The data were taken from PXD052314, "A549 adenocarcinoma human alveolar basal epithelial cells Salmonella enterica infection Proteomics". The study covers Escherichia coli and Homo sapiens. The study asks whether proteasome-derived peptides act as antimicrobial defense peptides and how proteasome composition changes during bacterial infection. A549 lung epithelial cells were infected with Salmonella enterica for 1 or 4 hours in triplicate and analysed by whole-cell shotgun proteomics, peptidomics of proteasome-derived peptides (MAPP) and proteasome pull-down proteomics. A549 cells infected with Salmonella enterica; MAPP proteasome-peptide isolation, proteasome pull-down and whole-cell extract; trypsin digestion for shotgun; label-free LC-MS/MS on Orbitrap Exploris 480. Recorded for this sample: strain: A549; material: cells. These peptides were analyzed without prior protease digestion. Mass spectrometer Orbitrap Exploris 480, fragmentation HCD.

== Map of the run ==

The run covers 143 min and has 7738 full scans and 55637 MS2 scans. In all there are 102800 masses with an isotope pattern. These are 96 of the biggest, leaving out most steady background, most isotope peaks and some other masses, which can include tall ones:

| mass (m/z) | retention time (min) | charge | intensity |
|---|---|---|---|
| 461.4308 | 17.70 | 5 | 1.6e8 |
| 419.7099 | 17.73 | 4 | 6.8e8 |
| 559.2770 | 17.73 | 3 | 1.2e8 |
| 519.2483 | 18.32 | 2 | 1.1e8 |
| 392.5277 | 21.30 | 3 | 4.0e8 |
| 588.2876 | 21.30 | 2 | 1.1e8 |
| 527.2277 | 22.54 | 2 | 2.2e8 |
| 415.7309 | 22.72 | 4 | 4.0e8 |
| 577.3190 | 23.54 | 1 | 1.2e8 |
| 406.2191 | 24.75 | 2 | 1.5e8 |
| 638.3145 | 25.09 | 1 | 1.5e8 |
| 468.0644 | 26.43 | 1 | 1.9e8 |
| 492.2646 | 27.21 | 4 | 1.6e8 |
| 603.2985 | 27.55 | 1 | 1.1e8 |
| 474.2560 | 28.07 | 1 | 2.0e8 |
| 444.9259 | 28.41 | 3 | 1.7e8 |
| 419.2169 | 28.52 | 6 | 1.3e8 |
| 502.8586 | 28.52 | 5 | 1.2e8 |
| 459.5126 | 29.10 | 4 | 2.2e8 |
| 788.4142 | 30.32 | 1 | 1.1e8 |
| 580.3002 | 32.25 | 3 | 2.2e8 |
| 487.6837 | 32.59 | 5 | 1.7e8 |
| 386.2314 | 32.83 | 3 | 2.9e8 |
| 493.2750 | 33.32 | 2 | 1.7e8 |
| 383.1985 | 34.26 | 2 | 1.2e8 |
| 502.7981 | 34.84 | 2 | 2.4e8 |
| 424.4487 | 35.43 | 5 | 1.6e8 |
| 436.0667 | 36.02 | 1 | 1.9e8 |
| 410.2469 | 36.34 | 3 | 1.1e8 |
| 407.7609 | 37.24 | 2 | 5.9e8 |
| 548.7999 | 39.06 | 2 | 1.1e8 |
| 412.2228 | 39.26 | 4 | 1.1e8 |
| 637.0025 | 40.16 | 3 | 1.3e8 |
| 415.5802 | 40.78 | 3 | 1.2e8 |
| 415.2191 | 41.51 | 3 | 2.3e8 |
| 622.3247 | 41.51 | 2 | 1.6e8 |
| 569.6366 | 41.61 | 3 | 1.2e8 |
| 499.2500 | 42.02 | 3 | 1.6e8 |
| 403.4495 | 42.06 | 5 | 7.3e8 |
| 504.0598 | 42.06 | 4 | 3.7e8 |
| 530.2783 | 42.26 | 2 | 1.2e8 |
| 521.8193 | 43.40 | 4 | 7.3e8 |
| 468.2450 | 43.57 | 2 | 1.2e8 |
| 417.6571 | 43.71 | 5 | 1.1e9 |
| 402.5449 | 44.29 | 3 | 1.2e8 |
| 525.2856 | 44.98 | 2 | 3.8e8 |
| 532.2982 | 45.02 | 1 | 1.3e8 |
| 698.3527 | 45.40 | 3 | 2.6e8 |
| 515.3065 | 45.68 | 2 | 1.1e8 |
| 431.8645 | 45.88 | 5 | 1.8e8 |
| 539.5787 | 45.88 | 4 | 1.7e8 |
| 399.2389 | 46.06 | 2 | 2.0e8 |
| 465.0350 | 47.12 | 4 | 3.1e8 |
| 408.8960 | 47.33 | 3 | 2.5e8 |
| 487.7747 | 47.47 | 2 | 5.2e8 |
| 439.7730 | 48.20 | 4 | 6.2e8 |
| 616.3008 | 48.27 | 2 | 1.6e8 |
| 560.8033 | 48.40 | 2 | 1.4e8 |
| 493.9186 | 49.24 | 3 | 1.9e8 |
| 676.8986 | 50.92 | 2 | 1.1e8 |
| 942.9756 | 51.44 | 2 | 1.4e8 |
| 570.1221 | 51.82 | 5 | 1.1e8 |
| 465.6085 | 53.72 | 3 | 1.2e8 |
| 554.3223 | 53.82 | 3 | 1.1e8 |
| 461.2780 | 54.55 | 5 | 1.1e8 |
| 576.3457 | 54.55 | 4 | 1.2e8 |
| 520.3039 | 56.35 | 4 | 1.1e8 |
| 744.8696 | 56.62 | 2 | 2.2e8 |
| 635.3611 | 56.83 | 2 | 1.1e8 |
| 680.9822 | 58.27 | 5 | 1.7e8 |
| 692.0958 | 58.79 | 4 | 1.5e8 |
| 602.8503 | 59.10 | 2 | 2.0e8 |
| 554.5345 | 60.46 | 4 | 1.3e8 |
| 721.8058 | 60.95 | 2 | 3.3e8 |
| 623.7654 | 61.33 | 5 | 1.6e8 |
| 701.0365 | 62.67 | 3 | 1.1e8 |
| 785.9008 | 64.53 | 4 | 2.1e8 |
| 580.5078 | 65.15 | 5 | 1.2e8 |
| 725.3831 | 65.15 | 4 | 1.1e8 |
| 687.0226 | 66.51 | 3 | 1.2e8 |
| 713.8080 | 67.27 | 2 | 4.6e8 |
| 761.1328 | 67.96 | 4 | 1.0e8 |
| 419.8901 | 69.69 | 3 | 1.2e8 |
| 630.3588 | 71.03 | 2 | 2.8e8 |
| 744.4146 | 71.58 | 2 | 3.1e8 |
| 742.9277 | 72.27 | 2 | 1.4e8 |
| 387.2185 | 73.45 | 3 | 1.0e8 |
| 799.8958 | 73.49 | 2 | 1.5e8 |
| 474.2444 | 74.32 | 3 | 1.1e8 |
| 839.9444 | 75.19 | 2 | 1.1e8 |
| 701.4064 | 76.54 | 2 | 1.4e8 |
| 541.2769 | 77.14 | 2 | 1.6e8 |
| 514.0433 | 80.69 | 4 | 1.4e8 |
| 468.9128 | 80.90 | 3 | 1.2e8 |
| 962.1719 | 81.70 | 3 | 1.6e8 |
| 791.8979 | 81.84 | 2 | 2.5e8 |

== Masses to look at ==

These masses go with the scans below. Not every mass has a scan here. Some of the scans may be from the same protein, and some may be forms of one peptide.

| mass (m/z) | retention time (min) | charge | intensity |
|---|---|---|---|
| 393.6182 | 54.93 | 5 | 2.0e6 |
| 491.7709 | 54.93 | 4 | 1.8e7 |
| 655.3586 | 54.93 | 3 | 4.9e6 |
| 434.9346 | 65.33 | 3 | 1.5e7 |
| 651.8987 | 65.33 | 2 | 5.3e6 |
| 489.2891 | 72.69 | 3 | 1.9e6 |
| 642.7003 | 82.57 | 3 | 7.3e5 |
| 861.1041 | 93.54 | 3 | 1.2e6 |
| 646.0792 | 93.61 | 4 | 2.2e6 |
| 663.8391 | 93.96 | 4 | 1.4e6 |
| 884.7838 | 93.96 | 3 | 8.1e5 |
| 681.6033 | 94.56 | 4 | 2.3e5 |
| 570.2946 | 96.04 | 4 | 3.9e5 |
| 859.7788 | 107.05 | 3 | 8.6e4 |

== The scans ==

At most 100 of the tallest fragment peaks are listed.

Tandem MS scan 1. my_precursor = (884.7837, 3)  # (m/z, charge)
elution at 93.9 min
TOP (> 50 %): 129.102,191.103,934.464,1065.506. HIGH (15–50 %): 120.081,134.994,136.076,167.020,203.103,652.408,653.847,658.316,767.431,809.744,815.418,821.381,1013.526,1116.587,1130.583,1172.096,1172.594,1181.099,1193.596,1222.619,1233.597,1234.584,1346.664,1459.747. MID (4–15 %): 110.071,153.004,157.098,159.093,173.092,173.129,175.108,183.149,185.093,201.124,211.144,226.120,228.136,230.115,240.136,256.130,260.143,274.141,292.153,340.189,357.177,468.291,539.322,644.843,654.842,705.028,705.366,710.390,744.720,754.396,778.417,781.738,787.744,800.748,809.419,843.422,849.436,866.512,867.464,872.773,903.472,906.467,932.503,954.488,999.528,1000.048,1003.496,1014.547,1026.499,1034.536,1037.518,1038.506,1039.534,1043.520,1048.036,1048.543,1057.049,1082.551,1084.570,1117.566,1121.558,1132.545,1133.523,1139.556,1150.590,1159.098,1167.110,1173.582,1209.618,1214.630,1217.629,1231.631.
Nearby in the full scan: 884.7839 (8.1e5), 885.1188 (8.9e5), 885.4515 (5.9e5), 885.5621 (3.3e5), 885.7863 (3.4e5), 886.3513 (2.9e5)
Top hit: GRDLTDYLMKILTERGYSFTTTA (prob. 99%)
Protein: Actin, cytoplasmic 1 (ACTB, P60709) (or a close relative)
What each peak is: 191.103 is y2, 292.153 is y3, 1003.496 is y9, 1132.545 is y10, 1233.597 is y11, 1346.664 is y12, 1459.747 is y13, 658.316 is b6, 821.381 is b7, 934.464 is b8, 1065.506 is b9, 1193.596 is b10, 653.847 is b11^2+, 710.390 is b12^2+, 903.472 is b15^2+, 1013.526 is b17^2+, 1057.049 is b18^2+, 1130.583 is b19^2+, 1181.099 is b20^2+, 1231.631 is b21^2+, 173.092 is y2-H2O, 274.141 is y3-H2O, 644.843 is b11-H2O^2+, 1048.036 is b18-H2O^2+, 1048.543 is b18-NH3^2+, 1121.558 is b19-H2O^2+, 1172.096 is b20-H2O^2+, 1172.594 is b20-NH3^2+, 1222.619 is b21-H2O^2+, 906.467 is a8, 1037.518 is a9, 175.108 is int(TT-CO), 185.093 is int(TT-H2O), 203.103 is int(TT), 260.143 is int(MK), 120.081 is imm F, 136.076 is imm Y

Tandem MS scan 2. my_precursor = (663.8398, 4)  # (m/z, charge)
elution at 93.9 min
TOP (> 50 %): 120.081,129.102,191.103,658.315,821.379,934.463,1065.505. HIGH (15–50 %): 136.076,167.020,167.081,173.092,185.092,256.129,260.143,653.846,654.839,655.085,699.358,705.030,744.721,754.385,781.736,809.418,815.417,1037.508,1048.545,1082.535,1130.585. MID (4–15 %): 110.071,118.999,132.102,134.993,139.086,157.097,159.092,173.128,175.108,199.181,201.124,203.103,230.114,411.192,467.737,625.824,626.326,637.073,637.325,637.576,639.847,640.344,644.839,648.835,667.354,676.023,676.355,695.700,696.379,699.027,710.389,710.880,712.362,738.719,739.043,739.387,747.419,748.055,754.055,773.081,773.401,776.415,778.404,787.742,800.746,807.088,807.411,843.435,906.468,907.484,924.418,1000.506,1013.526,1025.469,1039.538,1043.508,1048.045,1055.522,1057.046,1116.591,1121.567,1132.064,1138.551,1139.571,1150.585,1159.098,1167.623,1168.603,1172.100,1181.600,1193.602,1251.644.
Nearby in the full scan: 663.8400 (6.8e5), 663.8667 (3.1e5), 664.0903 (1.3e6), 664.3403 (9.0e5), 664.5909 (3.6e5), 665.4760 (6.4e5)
The same neutral mass as scan 1, in a different charge state and at about the same time. Recurring here: scan 1's b9, b10, b11^2+, b12^2+, b17^2+, b18^2+, b19^2+ and y2.
Top hit: GRDLTDYLMKILTERGYSFTTTA (prob. 99%)
Protein: Actin, cytoplasmic 1 (ACTB, P60709) (or a close relative)
What each peak is: 191.103 is y2, 1055.522 is y18^2+, 658.315 is b6, 821.379 is b7, 411.192 is b7^2+, 934.463 is b8, 467.737 is b8^2+, 1065.505 is b9, 1193.602 is b10, 653.846 is b11^2+, 710.389 is b12^2+, 1013.526 is b17^2+, 676.023 is b17^3+, 1057.046 is b18^2+, 705.030 is b18^3+, 1130.585 is b19^2+, 754.055 is b19^3+, 787.742 is b20^3+, 173.092 is y2-H2O, 907.484 is y16-H2O^2+, 644.839 is b11-H2O^2+, 1048.045 is b18-H2O^2+, 1121.567 is b19-H2O^2+, 1172.100 is b20-H2O^2+, 906.468 is a8, 1037.508 is a9, 175.108 is int(TT-CO), 185.092 is int(TT-H2O), 203.103 is int(TT), 260.143 is int(MK), 120.081 is imm F, 136.076 is imm Y, 676.355 is b17^3+ iso1, 754.385 is b19^3+ iso1, 1048.545 is b18-H2O^2+ iso1

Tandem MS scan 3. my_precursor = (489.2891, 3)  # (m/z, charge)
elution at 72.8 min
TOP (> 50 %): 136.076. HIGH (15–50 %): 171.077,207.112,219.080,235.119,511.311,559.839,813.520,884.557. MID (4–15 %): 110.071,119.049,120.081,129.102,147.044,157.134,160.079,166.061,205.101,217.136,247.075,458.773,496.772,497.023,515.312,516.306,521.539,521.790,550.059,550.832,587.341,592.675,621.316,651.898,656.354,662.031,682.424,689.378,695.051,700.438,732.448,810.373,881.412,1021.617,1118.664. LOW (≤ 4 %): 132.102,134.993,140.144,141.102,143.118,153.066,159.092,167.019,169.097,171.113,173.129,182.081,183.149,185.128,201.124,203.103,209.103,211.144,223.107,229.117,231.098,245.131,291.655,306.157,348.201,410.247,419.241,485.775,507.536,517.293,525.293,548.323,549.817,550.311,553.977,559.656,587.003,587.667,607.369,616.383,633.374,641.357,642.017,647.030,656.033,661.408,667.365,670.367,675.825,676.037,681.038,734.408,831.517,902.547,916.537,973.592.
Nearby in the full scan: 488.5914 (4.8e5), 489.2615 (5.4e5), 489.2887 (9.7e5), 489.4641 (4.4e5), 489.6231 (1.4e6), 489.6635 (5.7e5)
Top hit: YALPHAILRLDLA (prob. 99%)
Protein: Actin, cytoplasmic 1 (ACTB, P60709) (or a close relative)
What each peak is: 700.438 is y6, 813.520 is y7, 884.557 is y8, 1021.617 is y9, 511.311 is y9^2+, 1118.664 is y10, 559.839 is y10^2+, 616.383 is y11^2+, 651.898 is y12^2+, 291.655 is b5^2+, 185.128 is y2-H2O, 682.424 is y6-H2O, 550.832 is y10-H2O^2+, 607.369 is y11-H2O^2+, 207.112 is a2, 183.149 is int(LP-CO), 201.124 is int(LD-CO), 209.103 is int(HA), 211.144 is int(LP), 229.117 is int(LD), 235.119 is int(PH), 306.157 is int(PHA), 348.201 is int(LPH), 419.241 is int(ALPH), 110.071 is imm H, 136.076 is imm Y

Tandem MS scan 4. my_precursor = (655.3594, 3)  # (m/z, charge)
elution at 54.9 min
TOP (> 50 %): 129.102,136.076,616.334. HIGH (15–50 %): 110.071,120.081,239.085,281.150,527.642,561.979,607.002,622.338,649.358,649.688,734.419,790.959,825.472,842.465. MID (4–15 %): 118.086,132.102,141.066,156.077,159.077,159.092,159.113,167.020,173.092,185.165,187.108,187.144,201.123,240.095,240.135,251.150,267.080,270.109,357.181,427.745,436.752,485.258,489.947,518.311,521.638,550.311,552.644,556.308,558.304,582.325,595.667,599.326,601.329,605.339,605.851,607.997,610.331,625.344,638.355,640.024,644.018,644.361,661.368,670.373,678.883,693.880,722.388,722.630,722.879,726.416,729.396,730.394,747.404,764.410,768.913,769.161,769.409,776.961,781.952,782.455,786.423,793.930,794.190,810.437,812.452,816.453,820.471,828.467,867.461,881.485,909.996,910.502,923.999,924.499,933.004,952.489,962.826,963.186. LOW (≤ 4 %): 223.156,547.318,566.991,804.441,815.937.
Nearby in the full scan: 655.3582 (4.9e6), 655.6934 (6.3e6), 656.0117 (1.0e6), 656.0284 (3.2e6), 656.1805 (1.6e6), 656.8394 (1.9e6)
Top hit: AEREIVRDIKEKLCYV (prob. 99%)
Protein: Actin, cytoplasmic 1 (ACTB, P60709) (or a close relative)
What each peak is: 118.086 is y1, 281.150 is y2, 625.344 is y5, 804.441 is y13^2+, 427.745 is b7^2+, 485.258 is b8^2+, 605.851 is b10^2+, 670.373 is b11^2+, 734.419 is b12^2+, 790.959 is b13^2+, 842.465 is b14^2+, 923.999 is b15^2+, 952.489 is b8-NH3, 661.368 is b11-H2O^2+, 781.952 is b13-H2O^2+, 782.455 is b13-NH3^2+, 173.092 is a2, 649.358 is precursor-H2O^3+, 649.688 is precursor-NH3^3+, 136.076 is imm Y, 924.499 is b15^2+ iso1

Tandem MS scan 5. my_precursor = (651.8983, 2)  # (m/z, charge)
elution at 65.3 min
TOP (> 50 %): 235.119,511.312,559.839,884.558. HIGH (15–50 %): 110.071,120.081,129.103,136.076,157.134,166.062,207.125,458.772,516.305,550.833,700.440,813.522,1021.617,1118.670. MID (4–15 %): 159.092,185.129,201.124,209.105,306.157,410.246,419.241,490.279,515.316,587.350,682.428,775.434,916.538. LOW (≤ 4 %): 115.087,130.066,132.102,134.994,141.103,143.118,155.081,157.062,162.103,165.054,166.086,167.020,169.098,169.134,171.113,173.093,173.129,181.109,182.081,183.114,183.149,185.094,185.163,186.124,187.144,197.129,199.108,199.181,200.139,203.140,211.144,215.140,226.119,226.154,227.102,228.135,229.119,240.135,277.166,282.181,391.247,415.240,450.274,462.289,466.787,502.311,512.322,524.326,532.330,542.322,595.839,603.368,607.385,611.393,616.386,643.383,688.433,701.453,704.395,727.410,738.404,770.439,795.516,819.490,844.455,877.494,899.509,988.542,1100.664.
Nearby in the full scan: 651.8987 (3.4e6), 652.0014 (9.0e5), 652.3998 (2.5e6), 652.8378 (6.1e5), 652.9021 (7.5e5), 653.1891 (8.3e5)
Against scan 3, the neutral mass is about 163.06 Da lighter. Recurring here: scan 3's y6, y7, y8, y9, y9^2+, y10, y10^2+ and y11^2+.
Top hit: ALPHAILRLDLA (prob. 99%)
Protein: Actin, cytoplasmic 1 (ACTB, P60709) (or a close relative)
What each peak is: 203.140 is y2, 587.350 is y5, 700.440 is y6, 813.522 is y7, 884.558 is y8, 1021.617 is y9, 511.312 is y9^2+, 1118.670 is y10, 559.839 is y10^2+, 616.386 is y11^2+, 185.129 is b2, 282.181 is b3, 419.241 is b4, 490.279 is b5, 603.368 is b6, 1100.664 is b10, 550.833 is b10^2+, 682.428 is y6-H2O, 795.516 is y7-H2O, 502.311 is y9-H2O^2+, 542.322 is b10-NH3^2+, 157.134 is a2, 391.247 is a4, 643.383 is precursor-NH3^2+, 181.109 is int(HA-CO), 183.149 is int(LP-CO), 201.124 is int(LD-CO), 207.125 is int(PH-CO), 209.105 is int(HA), 211.144 is int(LP), 229.119 is int(LD), 235.119 is int(PH), 306.157 is int(PHA), 110.071 is imm H

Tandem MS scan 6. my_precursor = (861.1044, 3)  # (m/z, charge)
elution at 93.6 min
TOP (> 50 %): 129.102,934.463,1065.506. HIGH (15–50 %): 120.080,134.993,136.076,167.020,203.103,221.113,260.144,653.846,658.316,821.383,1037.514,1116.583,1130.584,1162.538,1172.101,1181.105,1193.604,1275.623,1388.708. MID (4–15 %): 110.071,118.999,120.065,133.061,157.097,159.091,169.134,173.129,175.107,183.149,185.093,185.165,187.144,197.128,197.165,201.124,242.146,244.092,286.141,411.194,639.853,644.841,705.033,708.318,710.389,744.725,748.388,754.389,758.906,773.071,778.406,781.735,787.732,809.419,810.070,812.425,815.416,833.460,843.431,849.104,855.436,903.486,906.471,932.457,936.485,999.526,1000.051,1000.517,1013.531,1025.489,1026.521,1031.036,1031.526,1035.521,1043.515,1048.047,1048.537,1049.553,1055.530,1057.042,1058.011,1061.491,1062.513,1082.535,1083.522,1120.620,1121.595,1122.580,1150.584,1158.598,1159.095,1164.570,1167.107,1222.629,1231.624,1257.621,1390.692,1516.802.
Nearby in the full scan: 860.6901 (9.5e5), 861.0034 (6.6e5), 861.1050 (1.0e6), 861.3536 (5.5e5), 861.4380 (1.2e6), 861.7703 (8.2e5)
Relative to scan 1, the neutral mass is about 71.04 Da lighter. Recurring here: scan 1's b11^2+, b12^2+, b15^2+, b17^2+, b18^2+, b19^2+, b20^2+ and b21^2+. Shifted by that mass: that scan's y2 to 120.065 (y1 here), y3 to 221.113 (y2 here), y9 to 932.457 (y8 here), y10 to 1061.491 (y9 here), y11 to 1162.538 (y10 here).
Top hit: GRDLTDYLMKILTERGYSFTTT (prob. 99%)
Protein: Actin, cytoplasmic 1 (ACTB, P60709) (or a close relative)
What each peak is: 120.065 is y1, 221.113 is y2, 932.457 is y8, 1061.491 is y9, 1162.538 is y10, 1275.623 is y11, 1388.708 is y12, 1516.802 is y13, 758.906 is y13^2+, 658.316 is b6, 821.383 is b7, 411.194 is b7^2+, 934.463 is b8, 1065.506 is b9, 1193.604 is b10, 653.846 is b11^2+, 710.389 is b12^2+, 903.486 is b15^2+, 1013.531 is b17^2+, 1057.042 is b18^2+, 1130.584 is b19^2+, 1181.105 is b20^2+, 1231.624 is b21^2+, 203.103 is y2-H2O, 1257.621 is y11-H2O, 815.416 is y14-H2O^2+, 644.841 is b11-H2O^2+, 1048.047 is b18-H2O^2+, 1048.537 is b18-NH3^2+, 1172.101 is b20-H2O^2+, 1222.629 is b21-H2O^2+, 906.471 is a8, 1037.514 is a9, 855.436 is precursor-NH3^3+, 260.144 is int(MK), 120.080 is imm F, 136.076 is imm Y

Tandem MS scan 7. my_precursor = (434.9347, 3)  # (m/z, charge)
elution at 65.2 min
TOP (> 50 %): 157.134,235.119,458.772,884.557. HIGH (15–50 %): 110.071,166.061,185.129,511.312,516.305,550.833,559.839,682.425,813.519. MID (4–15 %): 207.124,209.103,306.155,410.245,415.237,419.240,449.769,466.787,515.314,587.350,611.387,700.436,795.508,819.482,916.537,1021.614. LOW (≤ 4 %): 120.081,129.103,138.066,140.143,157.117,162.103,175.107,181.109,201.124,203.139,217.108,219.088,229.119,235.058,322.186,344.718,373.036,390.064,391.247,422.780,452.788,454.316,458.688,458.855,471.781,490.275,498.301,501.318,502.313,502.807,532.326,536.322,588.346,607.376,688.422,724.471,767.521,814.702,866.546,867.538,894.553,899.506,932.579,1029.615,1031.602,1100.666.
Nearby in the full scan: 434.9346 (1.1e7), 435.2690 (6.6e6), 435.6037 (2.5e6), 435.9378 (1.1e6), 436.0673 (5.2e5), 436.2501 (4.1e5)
The same neutral mass as scan 5, at another charge and at about the same time. Recurring here: scan 5's y2, y5, y6, y7, y8, y9, y9^2+ and y10^2+.
Top hit: ALPHAILRLDLA (prob. 99%)
Protein: Actin, cytoplasmic 1 (ACTB, P60709) (or a close relative)
What each peak is: 203.139 is y2, 587.350 is y5, 700.436 is y6, 813.519 is y7, 884.557 is y8, 1021.614 is y9, 511.312 is y9^2+, 559.839 is y10^2+, 185.129 is b2, 419.240 is b4, 490.275 is b5, 1100.666 is b10, 550.833 is b10^2+, 607.376 is b11^2+, 682.425 is y6-H2O, 795.508 is y7-H2O, 866.546 is y8-H2O, 867.538 is y8-NH3, 157.134 is a2, 391.247 is a4, 181.109 is int(HA-CO), 201.124 is int(LD-CO), 207.124 is int(PH-CO), 209.103 is int(HA), 229.119 is int(LD), 235.119 is int(PH), 306.155 is int(PHA), 322.186 is int(HAI), 454.316 is int(AILR), 498.301 is int(LRLD), 532.326 is int(PHAIL), 688.422 is int(PHAILR), 110.071 is imm H

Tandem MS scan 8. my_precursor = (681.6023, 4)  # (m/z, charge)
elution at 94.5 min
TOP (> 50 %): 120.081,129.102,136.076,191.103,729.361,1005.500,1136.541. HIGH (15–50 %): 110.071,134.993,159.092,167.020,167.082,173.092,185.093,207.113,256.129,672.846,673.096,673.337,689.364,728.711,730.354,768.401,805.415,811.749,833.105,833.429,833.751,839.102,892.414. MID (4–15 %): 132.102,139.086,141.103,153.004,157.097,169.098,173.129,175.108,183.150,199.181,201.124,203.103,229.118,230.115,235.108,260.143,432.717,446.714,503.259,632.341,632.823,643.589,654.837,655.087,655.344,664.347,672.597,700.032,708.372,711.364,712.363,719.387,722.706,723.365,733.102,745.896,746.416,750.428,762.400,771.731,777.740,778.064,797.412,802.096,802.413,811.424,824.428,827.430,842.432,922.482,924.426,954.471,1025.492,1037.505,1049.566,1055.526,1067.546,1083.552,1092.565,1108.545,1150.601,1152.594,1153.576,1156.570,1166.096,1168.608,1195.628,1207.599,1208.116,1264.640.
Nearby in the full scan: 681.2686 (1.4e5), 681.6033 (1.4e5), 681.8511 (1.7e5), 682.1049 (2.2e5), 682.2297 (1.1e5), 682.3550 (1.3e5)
Compared with scan 2, the neutral mass is about 71.05 Da heavier. The peaks in common include scan 2's y2 and y18^2+. Shifted by that mass, divided by the ion's charge: that scan's b6 to 729.361 (b7 here), b7 to 892.414 (b8 here), b7^2+ to 446.714 (b8^2+ here), b8 to 1005.500 (b9 here), b8^2+ to 503.259 (b9^2+ here).
Top hit: AGRDLTDYLMKILTERGYSFTTTA (prob. 90%)
Protein: Actin, cytoplasmic 1 (ACTB, P60709) (or a close relative)
What each peak is: 191.103 is y2, 1055.526 is y18^2+, 729.361 is b7, 892.414 is b8, 446.714 is b8^2+, 1005.500 is b9, 503.259 is b9^2+, 1136.541 is b10, 1264.640 is b11, 632.823 is b11^2+, 689.364 is b12^2+, 745.896 is b13^2+, 1092.565 is b19^2+, 728.711 is b19^3+, 1166.096 is b20^2+, 777.740 is b20^3+, 811.424 is b21^3+, 173.092 is y2-H2O, 1153.576 is y20-H2O^2+, 1083.552 is b19-H2O^2+, 1207.599 is b21-H2O^2+, 1208.116 is b21-NH3^2+, 1108.545 is a10, 175.108 is int(TT-CO), 185.093 is int(TT-H2O), 201.124 is int(DL-CO), 203.103 is int(TT), 207.113 is int(SF-CO), 229.118 is int(DL), 235.108 is int(SF), 260.143 is int(MK), 120.081 is imm F, 136.076 is imm Y

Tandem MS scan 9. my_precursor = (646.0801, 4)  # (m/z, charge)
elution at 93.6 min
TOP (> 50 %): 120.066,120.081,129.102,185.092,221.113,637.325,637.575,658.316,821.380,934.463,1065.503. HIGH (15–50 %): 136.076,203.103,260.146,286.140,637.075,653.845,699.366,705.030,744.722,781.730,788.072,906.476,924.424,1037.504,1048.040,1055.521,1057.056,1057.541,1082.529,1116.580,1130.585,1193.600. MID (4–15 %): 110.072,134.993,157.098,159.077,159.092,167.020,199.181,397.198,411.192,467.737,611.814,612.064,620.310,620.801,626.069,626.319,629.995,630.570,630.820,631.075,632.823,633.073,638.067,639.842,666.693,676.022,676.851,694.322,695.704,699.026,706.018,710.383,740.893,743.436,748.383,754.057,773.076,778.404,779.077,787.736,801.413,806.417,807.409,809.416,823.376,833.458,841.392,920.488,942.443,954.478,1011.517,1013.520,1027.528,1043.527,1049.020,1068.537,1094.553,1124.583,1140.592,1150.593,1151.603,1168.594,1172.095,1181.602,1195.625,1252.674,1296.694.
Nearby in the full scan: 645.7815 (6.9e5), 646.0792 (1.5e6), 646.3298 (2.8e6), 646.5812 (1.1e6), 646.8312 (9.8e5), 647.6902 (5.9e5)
The same neutral mass as scan 6, at another charge and at about the same time. The peaks in common include scan 6's b9, b10, b11^2+, b12^2+, b17^2+, b19^2+, y1 and y2.
Top hit: GRDLTDYLMKILTERGYSFTTT (prob. 99%)
Protein: Actin, cytoplasmic 1 (ACTB, P60709) (or a close relative)
What each peak is: 120.066 is y1, 221.113 is y2, 658.316 is b6, 821.380 is b7, 411.192 is b7^2+, 934.463 is b8, 467.737 is b8^2+, 1065.503 is b9, 1193.600 is b10, 653.845 is b11^2+, 710.383 is b12^2+, 1013.520 is b17^2+, 676.022 is b17^3+, 705.030 is b18^3+, 1130.585 is b19^2+, 754.057 is b19^3+, 787.736 is b20^3+, 203.103 is y2-H2O, 1048.040 is b18-H2O^2+, 1172.095 is b20-H2O^2+, 1037.504 is a9, 120.081 is imm F, 136.076 is imm Y, 788.072 is b20^3+ iso1

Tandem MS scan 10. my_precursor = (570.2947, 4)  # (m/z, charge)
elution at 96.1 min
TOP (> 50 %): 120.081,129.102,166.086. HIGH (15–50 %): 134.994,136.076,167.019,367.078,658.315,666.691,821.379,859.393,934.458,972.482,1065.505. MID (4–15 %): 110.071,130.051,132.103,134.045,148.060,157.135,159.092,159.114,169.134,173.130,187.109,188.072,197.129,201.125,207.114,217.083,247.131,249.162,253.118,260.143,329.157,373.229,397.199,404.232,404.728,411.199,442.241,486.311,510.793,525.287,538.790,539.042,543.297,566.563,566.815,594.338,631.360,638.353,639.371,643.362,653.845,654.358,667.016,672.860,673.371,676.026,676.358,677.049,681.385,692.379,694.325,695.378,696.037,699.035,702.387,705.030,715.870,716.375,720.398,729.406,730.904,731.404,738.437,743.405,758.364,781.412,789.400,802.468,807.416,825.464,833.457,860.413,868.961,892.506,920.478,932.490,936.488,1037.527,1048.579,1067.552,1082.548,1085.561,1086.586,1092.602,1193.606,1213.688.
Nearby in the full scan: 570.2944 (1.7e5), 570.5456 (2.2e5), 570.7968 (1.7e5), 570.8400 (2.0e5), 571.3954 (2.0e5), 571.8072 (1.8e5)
Relative to scan 9, the neutral mass is about 303.14 Da lighter. Recurring here: that scan's b7, b7^2+, b8, b9, b10, b11^2+, b17^3+ and b18^3+.
Top hit: GRDLTDYLMKILTERGYSF (prob. 99%)
Protein: Actin, cytoplasmic 1 (ACTB, P60709) (or a close relative)
What each peak is: 166.086 is y1, 253.118 is y2, 859.393 is y7, 972.482 is y8, 1085.561 is y9, 672.860 is y11^2+, 729.406 is y12^2+, 329.157 is b3, 442.241 is b4, 543.297 is b5, 658.315 is b6, 821.379 is b7, 411.199 is b7^2+, 934.458 is b8, 1065.505 is b9, 1193.606 is b10, 653.845 is b11^2+, 676.026 is b17^3+, 705.030 is b18^3+, 1067.552 is y9-H2O, 720.398 is y12-H2O^2+, 217.083 is int(TD), 260.143 is int(MK), 373.229 is int(LMK), 486.311 is int(LMKI), 120.081 is imm F, 136.076 is imm Y, 676.358 is b17^3+ iso1

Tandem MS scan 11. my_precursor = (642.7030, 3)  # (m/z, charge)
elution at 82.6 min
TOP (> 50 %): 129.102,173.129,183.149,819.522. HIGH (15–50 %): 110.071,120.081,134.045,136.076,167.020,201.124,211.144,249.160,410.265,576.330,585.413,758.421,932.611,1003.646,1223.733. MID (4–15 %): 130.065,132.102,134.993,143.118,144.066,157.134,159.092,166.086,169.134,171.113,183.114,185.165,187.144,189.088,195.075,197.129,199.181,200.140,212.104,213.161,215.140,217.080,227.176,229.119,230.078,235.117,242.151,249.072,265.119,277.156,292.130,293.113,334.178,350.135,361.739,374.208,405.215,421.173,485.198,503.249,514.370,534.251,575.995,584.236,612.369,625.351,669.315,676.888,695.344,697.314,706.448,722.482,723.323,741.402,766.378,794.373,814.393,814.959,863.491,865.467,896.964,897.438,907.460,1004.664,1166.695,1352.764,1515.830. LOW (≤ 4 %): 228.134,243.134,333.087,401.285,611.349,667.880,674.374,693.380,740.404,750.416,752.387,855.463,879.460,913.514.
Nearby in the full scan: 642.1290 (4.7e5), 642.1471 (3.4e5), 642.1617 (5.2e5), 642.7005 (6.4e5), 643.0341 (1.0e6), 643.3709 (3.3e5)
Top hit: TVPIYEGYALPHAILRL (prob. 90%)
Protein: Actin, cytoplasmic 1 (ACTB, P60709) (or a close relative)
What each peak is: 132.102 is y1, 401.285 is y3, 514.370 is y4, 585.413 is y5, 361.739 is y6^2+, 819.522 is y7, 410.265 is y7^2+, 932.611 is y8, 1003.646 is y9, 1166.695 is y10, 1223.733 is y11, 612.369 is y11^2+, 1352.764 is y12, 676.888 is y12^2+, 1515.830 is y13, 758.421 is y13^2+, 814.959 is y14^2+, 863.491 is y15^2+, 575.995 is y15^3+, 201.124 is b2, 667.880 is y12-H2O^2+, 183.114 is b2-H2O, 173.129 is a2, 169.134 is int(VP-CO), 183.149 is int(PI-CO), 197.129 is int(VP), 199.181 is int(IL-CO), 211.144 is int(PI), 227.176 is int(IL), 249.160 is int(IY-CO), 265.119 is int(YE-CO), 277.156 is int(IY), 292.130 is int(GYA), 293.113 is int(YE), 350.135 is int(YEG), 374.208 is int(PIY), 405.215 is int(GYAL), 421.173 is int(EGYA), 503.249 is int(PIYE), 110.071 is imm H, 136.076 is imm Y, 576.330 is y15^3+ iso1

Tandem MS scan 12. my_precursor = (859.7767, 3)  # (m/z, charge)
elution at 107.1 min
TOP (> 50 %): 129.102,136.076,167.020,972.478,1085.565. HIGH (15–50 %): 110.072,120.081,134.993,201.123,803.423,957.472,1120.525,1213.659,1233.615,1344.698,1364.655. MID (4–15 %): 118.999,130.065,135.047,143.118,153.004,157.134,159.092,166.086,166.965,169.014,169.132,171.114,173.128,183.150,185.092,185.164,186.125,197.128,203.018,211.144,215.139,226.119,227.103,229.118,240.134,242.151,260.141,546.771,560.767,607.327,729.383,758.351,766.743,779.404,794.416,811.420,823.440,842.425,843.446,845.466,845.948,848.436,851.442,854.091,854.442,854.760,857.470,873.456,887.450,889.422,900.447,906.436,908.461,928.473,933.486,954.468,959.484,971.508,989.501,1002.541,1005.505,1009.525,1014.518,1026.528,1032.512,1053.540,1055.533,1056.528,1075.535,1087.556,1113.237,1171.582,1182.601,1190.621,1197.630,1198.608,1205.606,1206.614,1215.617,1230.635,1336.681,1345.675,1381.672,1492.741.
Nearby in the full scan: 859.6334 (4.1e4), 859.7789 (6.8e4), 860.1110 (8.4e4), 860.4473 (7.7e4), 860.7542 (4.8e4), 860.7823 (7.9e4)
Compared with scan 10, the neutral mass is about 299.16 Da heavier. Shared peaks include scan 10's y1, y8 and y9. Shifted by that mass, divided by the ion's charge: that scan's b6 to 957.472 (b9 here), b7 to 1120.525 (b10 here), b7^2+ to 560.767 (b10^2+ here), b8 to 1233.615 (b11 here), b9 to 1364.655 (b12 here).
Top hit: DLAGRDLTDYLMKILTERGYSF (prob. 90%)
Protein: Actin, cytoplasmic 1 (ACTB, P60709) (or a close relative)
What each peak is: 166.086 is y1, 758.351 is y6, 972.478 is y8, 1085.565 is y9, 1213.659 is y10, 607.327 is y10^2+, 1344.698 is y11, 729.383 is y12^2+, 229.118 is b2, 842.425 is b8, 957.472 is b9, 1120.525 is b10, 560.767 is b10^2+, 1233.615 is b11, 1364.655 is b12, 1492.741 is b13, 803.423 is b14^2+, 1206.614 is b21^2+, 954.468 is y8-H2O, 1215.617 is b11-H2O, 794.416 is b14-H2O^2+, 851.442 is b15-NH3^2+, 1197.630 is b21-H2O^2+, 201.123 is a2, 854.091 is precursor-NH3^3+, 197.128 is int(LT-H2O), 215.139 is int(LT), 242.151 is int(LAG), 260.141 is int(MK), 120.081 is imm F, 136.076 is imm Y

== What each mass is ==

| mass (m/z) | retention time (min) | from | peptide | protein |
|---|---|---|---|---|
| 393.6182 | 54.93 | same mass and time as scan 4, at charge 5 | AEREIVRDIKEKLCYV | ACTB (or a close relative) |
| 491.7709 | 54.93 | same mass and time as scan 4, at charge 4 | AEREIVRDIKEKLCYV | ACTB (or a close relative) |
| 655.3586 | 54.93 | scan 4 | AEREIVRDIKEKLCYV | ACTB (or a close relative) |
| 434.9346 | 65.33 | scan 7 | ALPHAILRLDLA | ACTB (or a close relative) |
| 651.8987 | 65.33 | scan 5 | ALPHAILRLDLA | ACTB (or a close relative) |
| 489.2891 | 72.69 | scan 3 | YALPHAILRLDLA | ACTB (or a close relative) |
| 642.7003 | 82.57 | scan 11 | TVPIYEGYALPHAILRL | ACTB (or a close relative) |
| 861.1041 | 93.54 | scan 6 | GRDLTDYLMKILTERGYSFTTT | ACTB (or a close relative) |
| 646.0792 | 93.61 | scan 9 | GRDLTDYLMKILTERGYSFTTT | ACTB (or a close relative) |
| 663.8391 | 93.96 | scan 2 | GRDLTDYLMKILTERGYSFTTTA | ACTB (or a close relative) |
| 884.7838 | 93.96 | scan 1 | GRDLTDYLMKILTERGYSFTTTA | ACTB (or a close relative) |
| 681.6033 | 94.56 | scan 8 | AGRDLTDYLMKILTERGYSFTTTA | ACTB (or a close relative) |
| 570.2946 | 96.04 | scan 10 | GRDLTDYLMKILTERGYSF | ACTB (or a close relative) |
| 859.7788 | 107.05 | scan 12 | DLAGRDLTDYLMKILTERGYSF | ACTB (or a close relative) |

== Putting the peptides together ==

- Scans 1, 2, 3, 4, 5, 6, 7, 8, 9, 10, 11 and 12: 9 peptides of Actin, cytoplasmic 1 (ACTB, P60709). These scans cover residues 162-219 of its 375 residues. Each could also come from a close relative.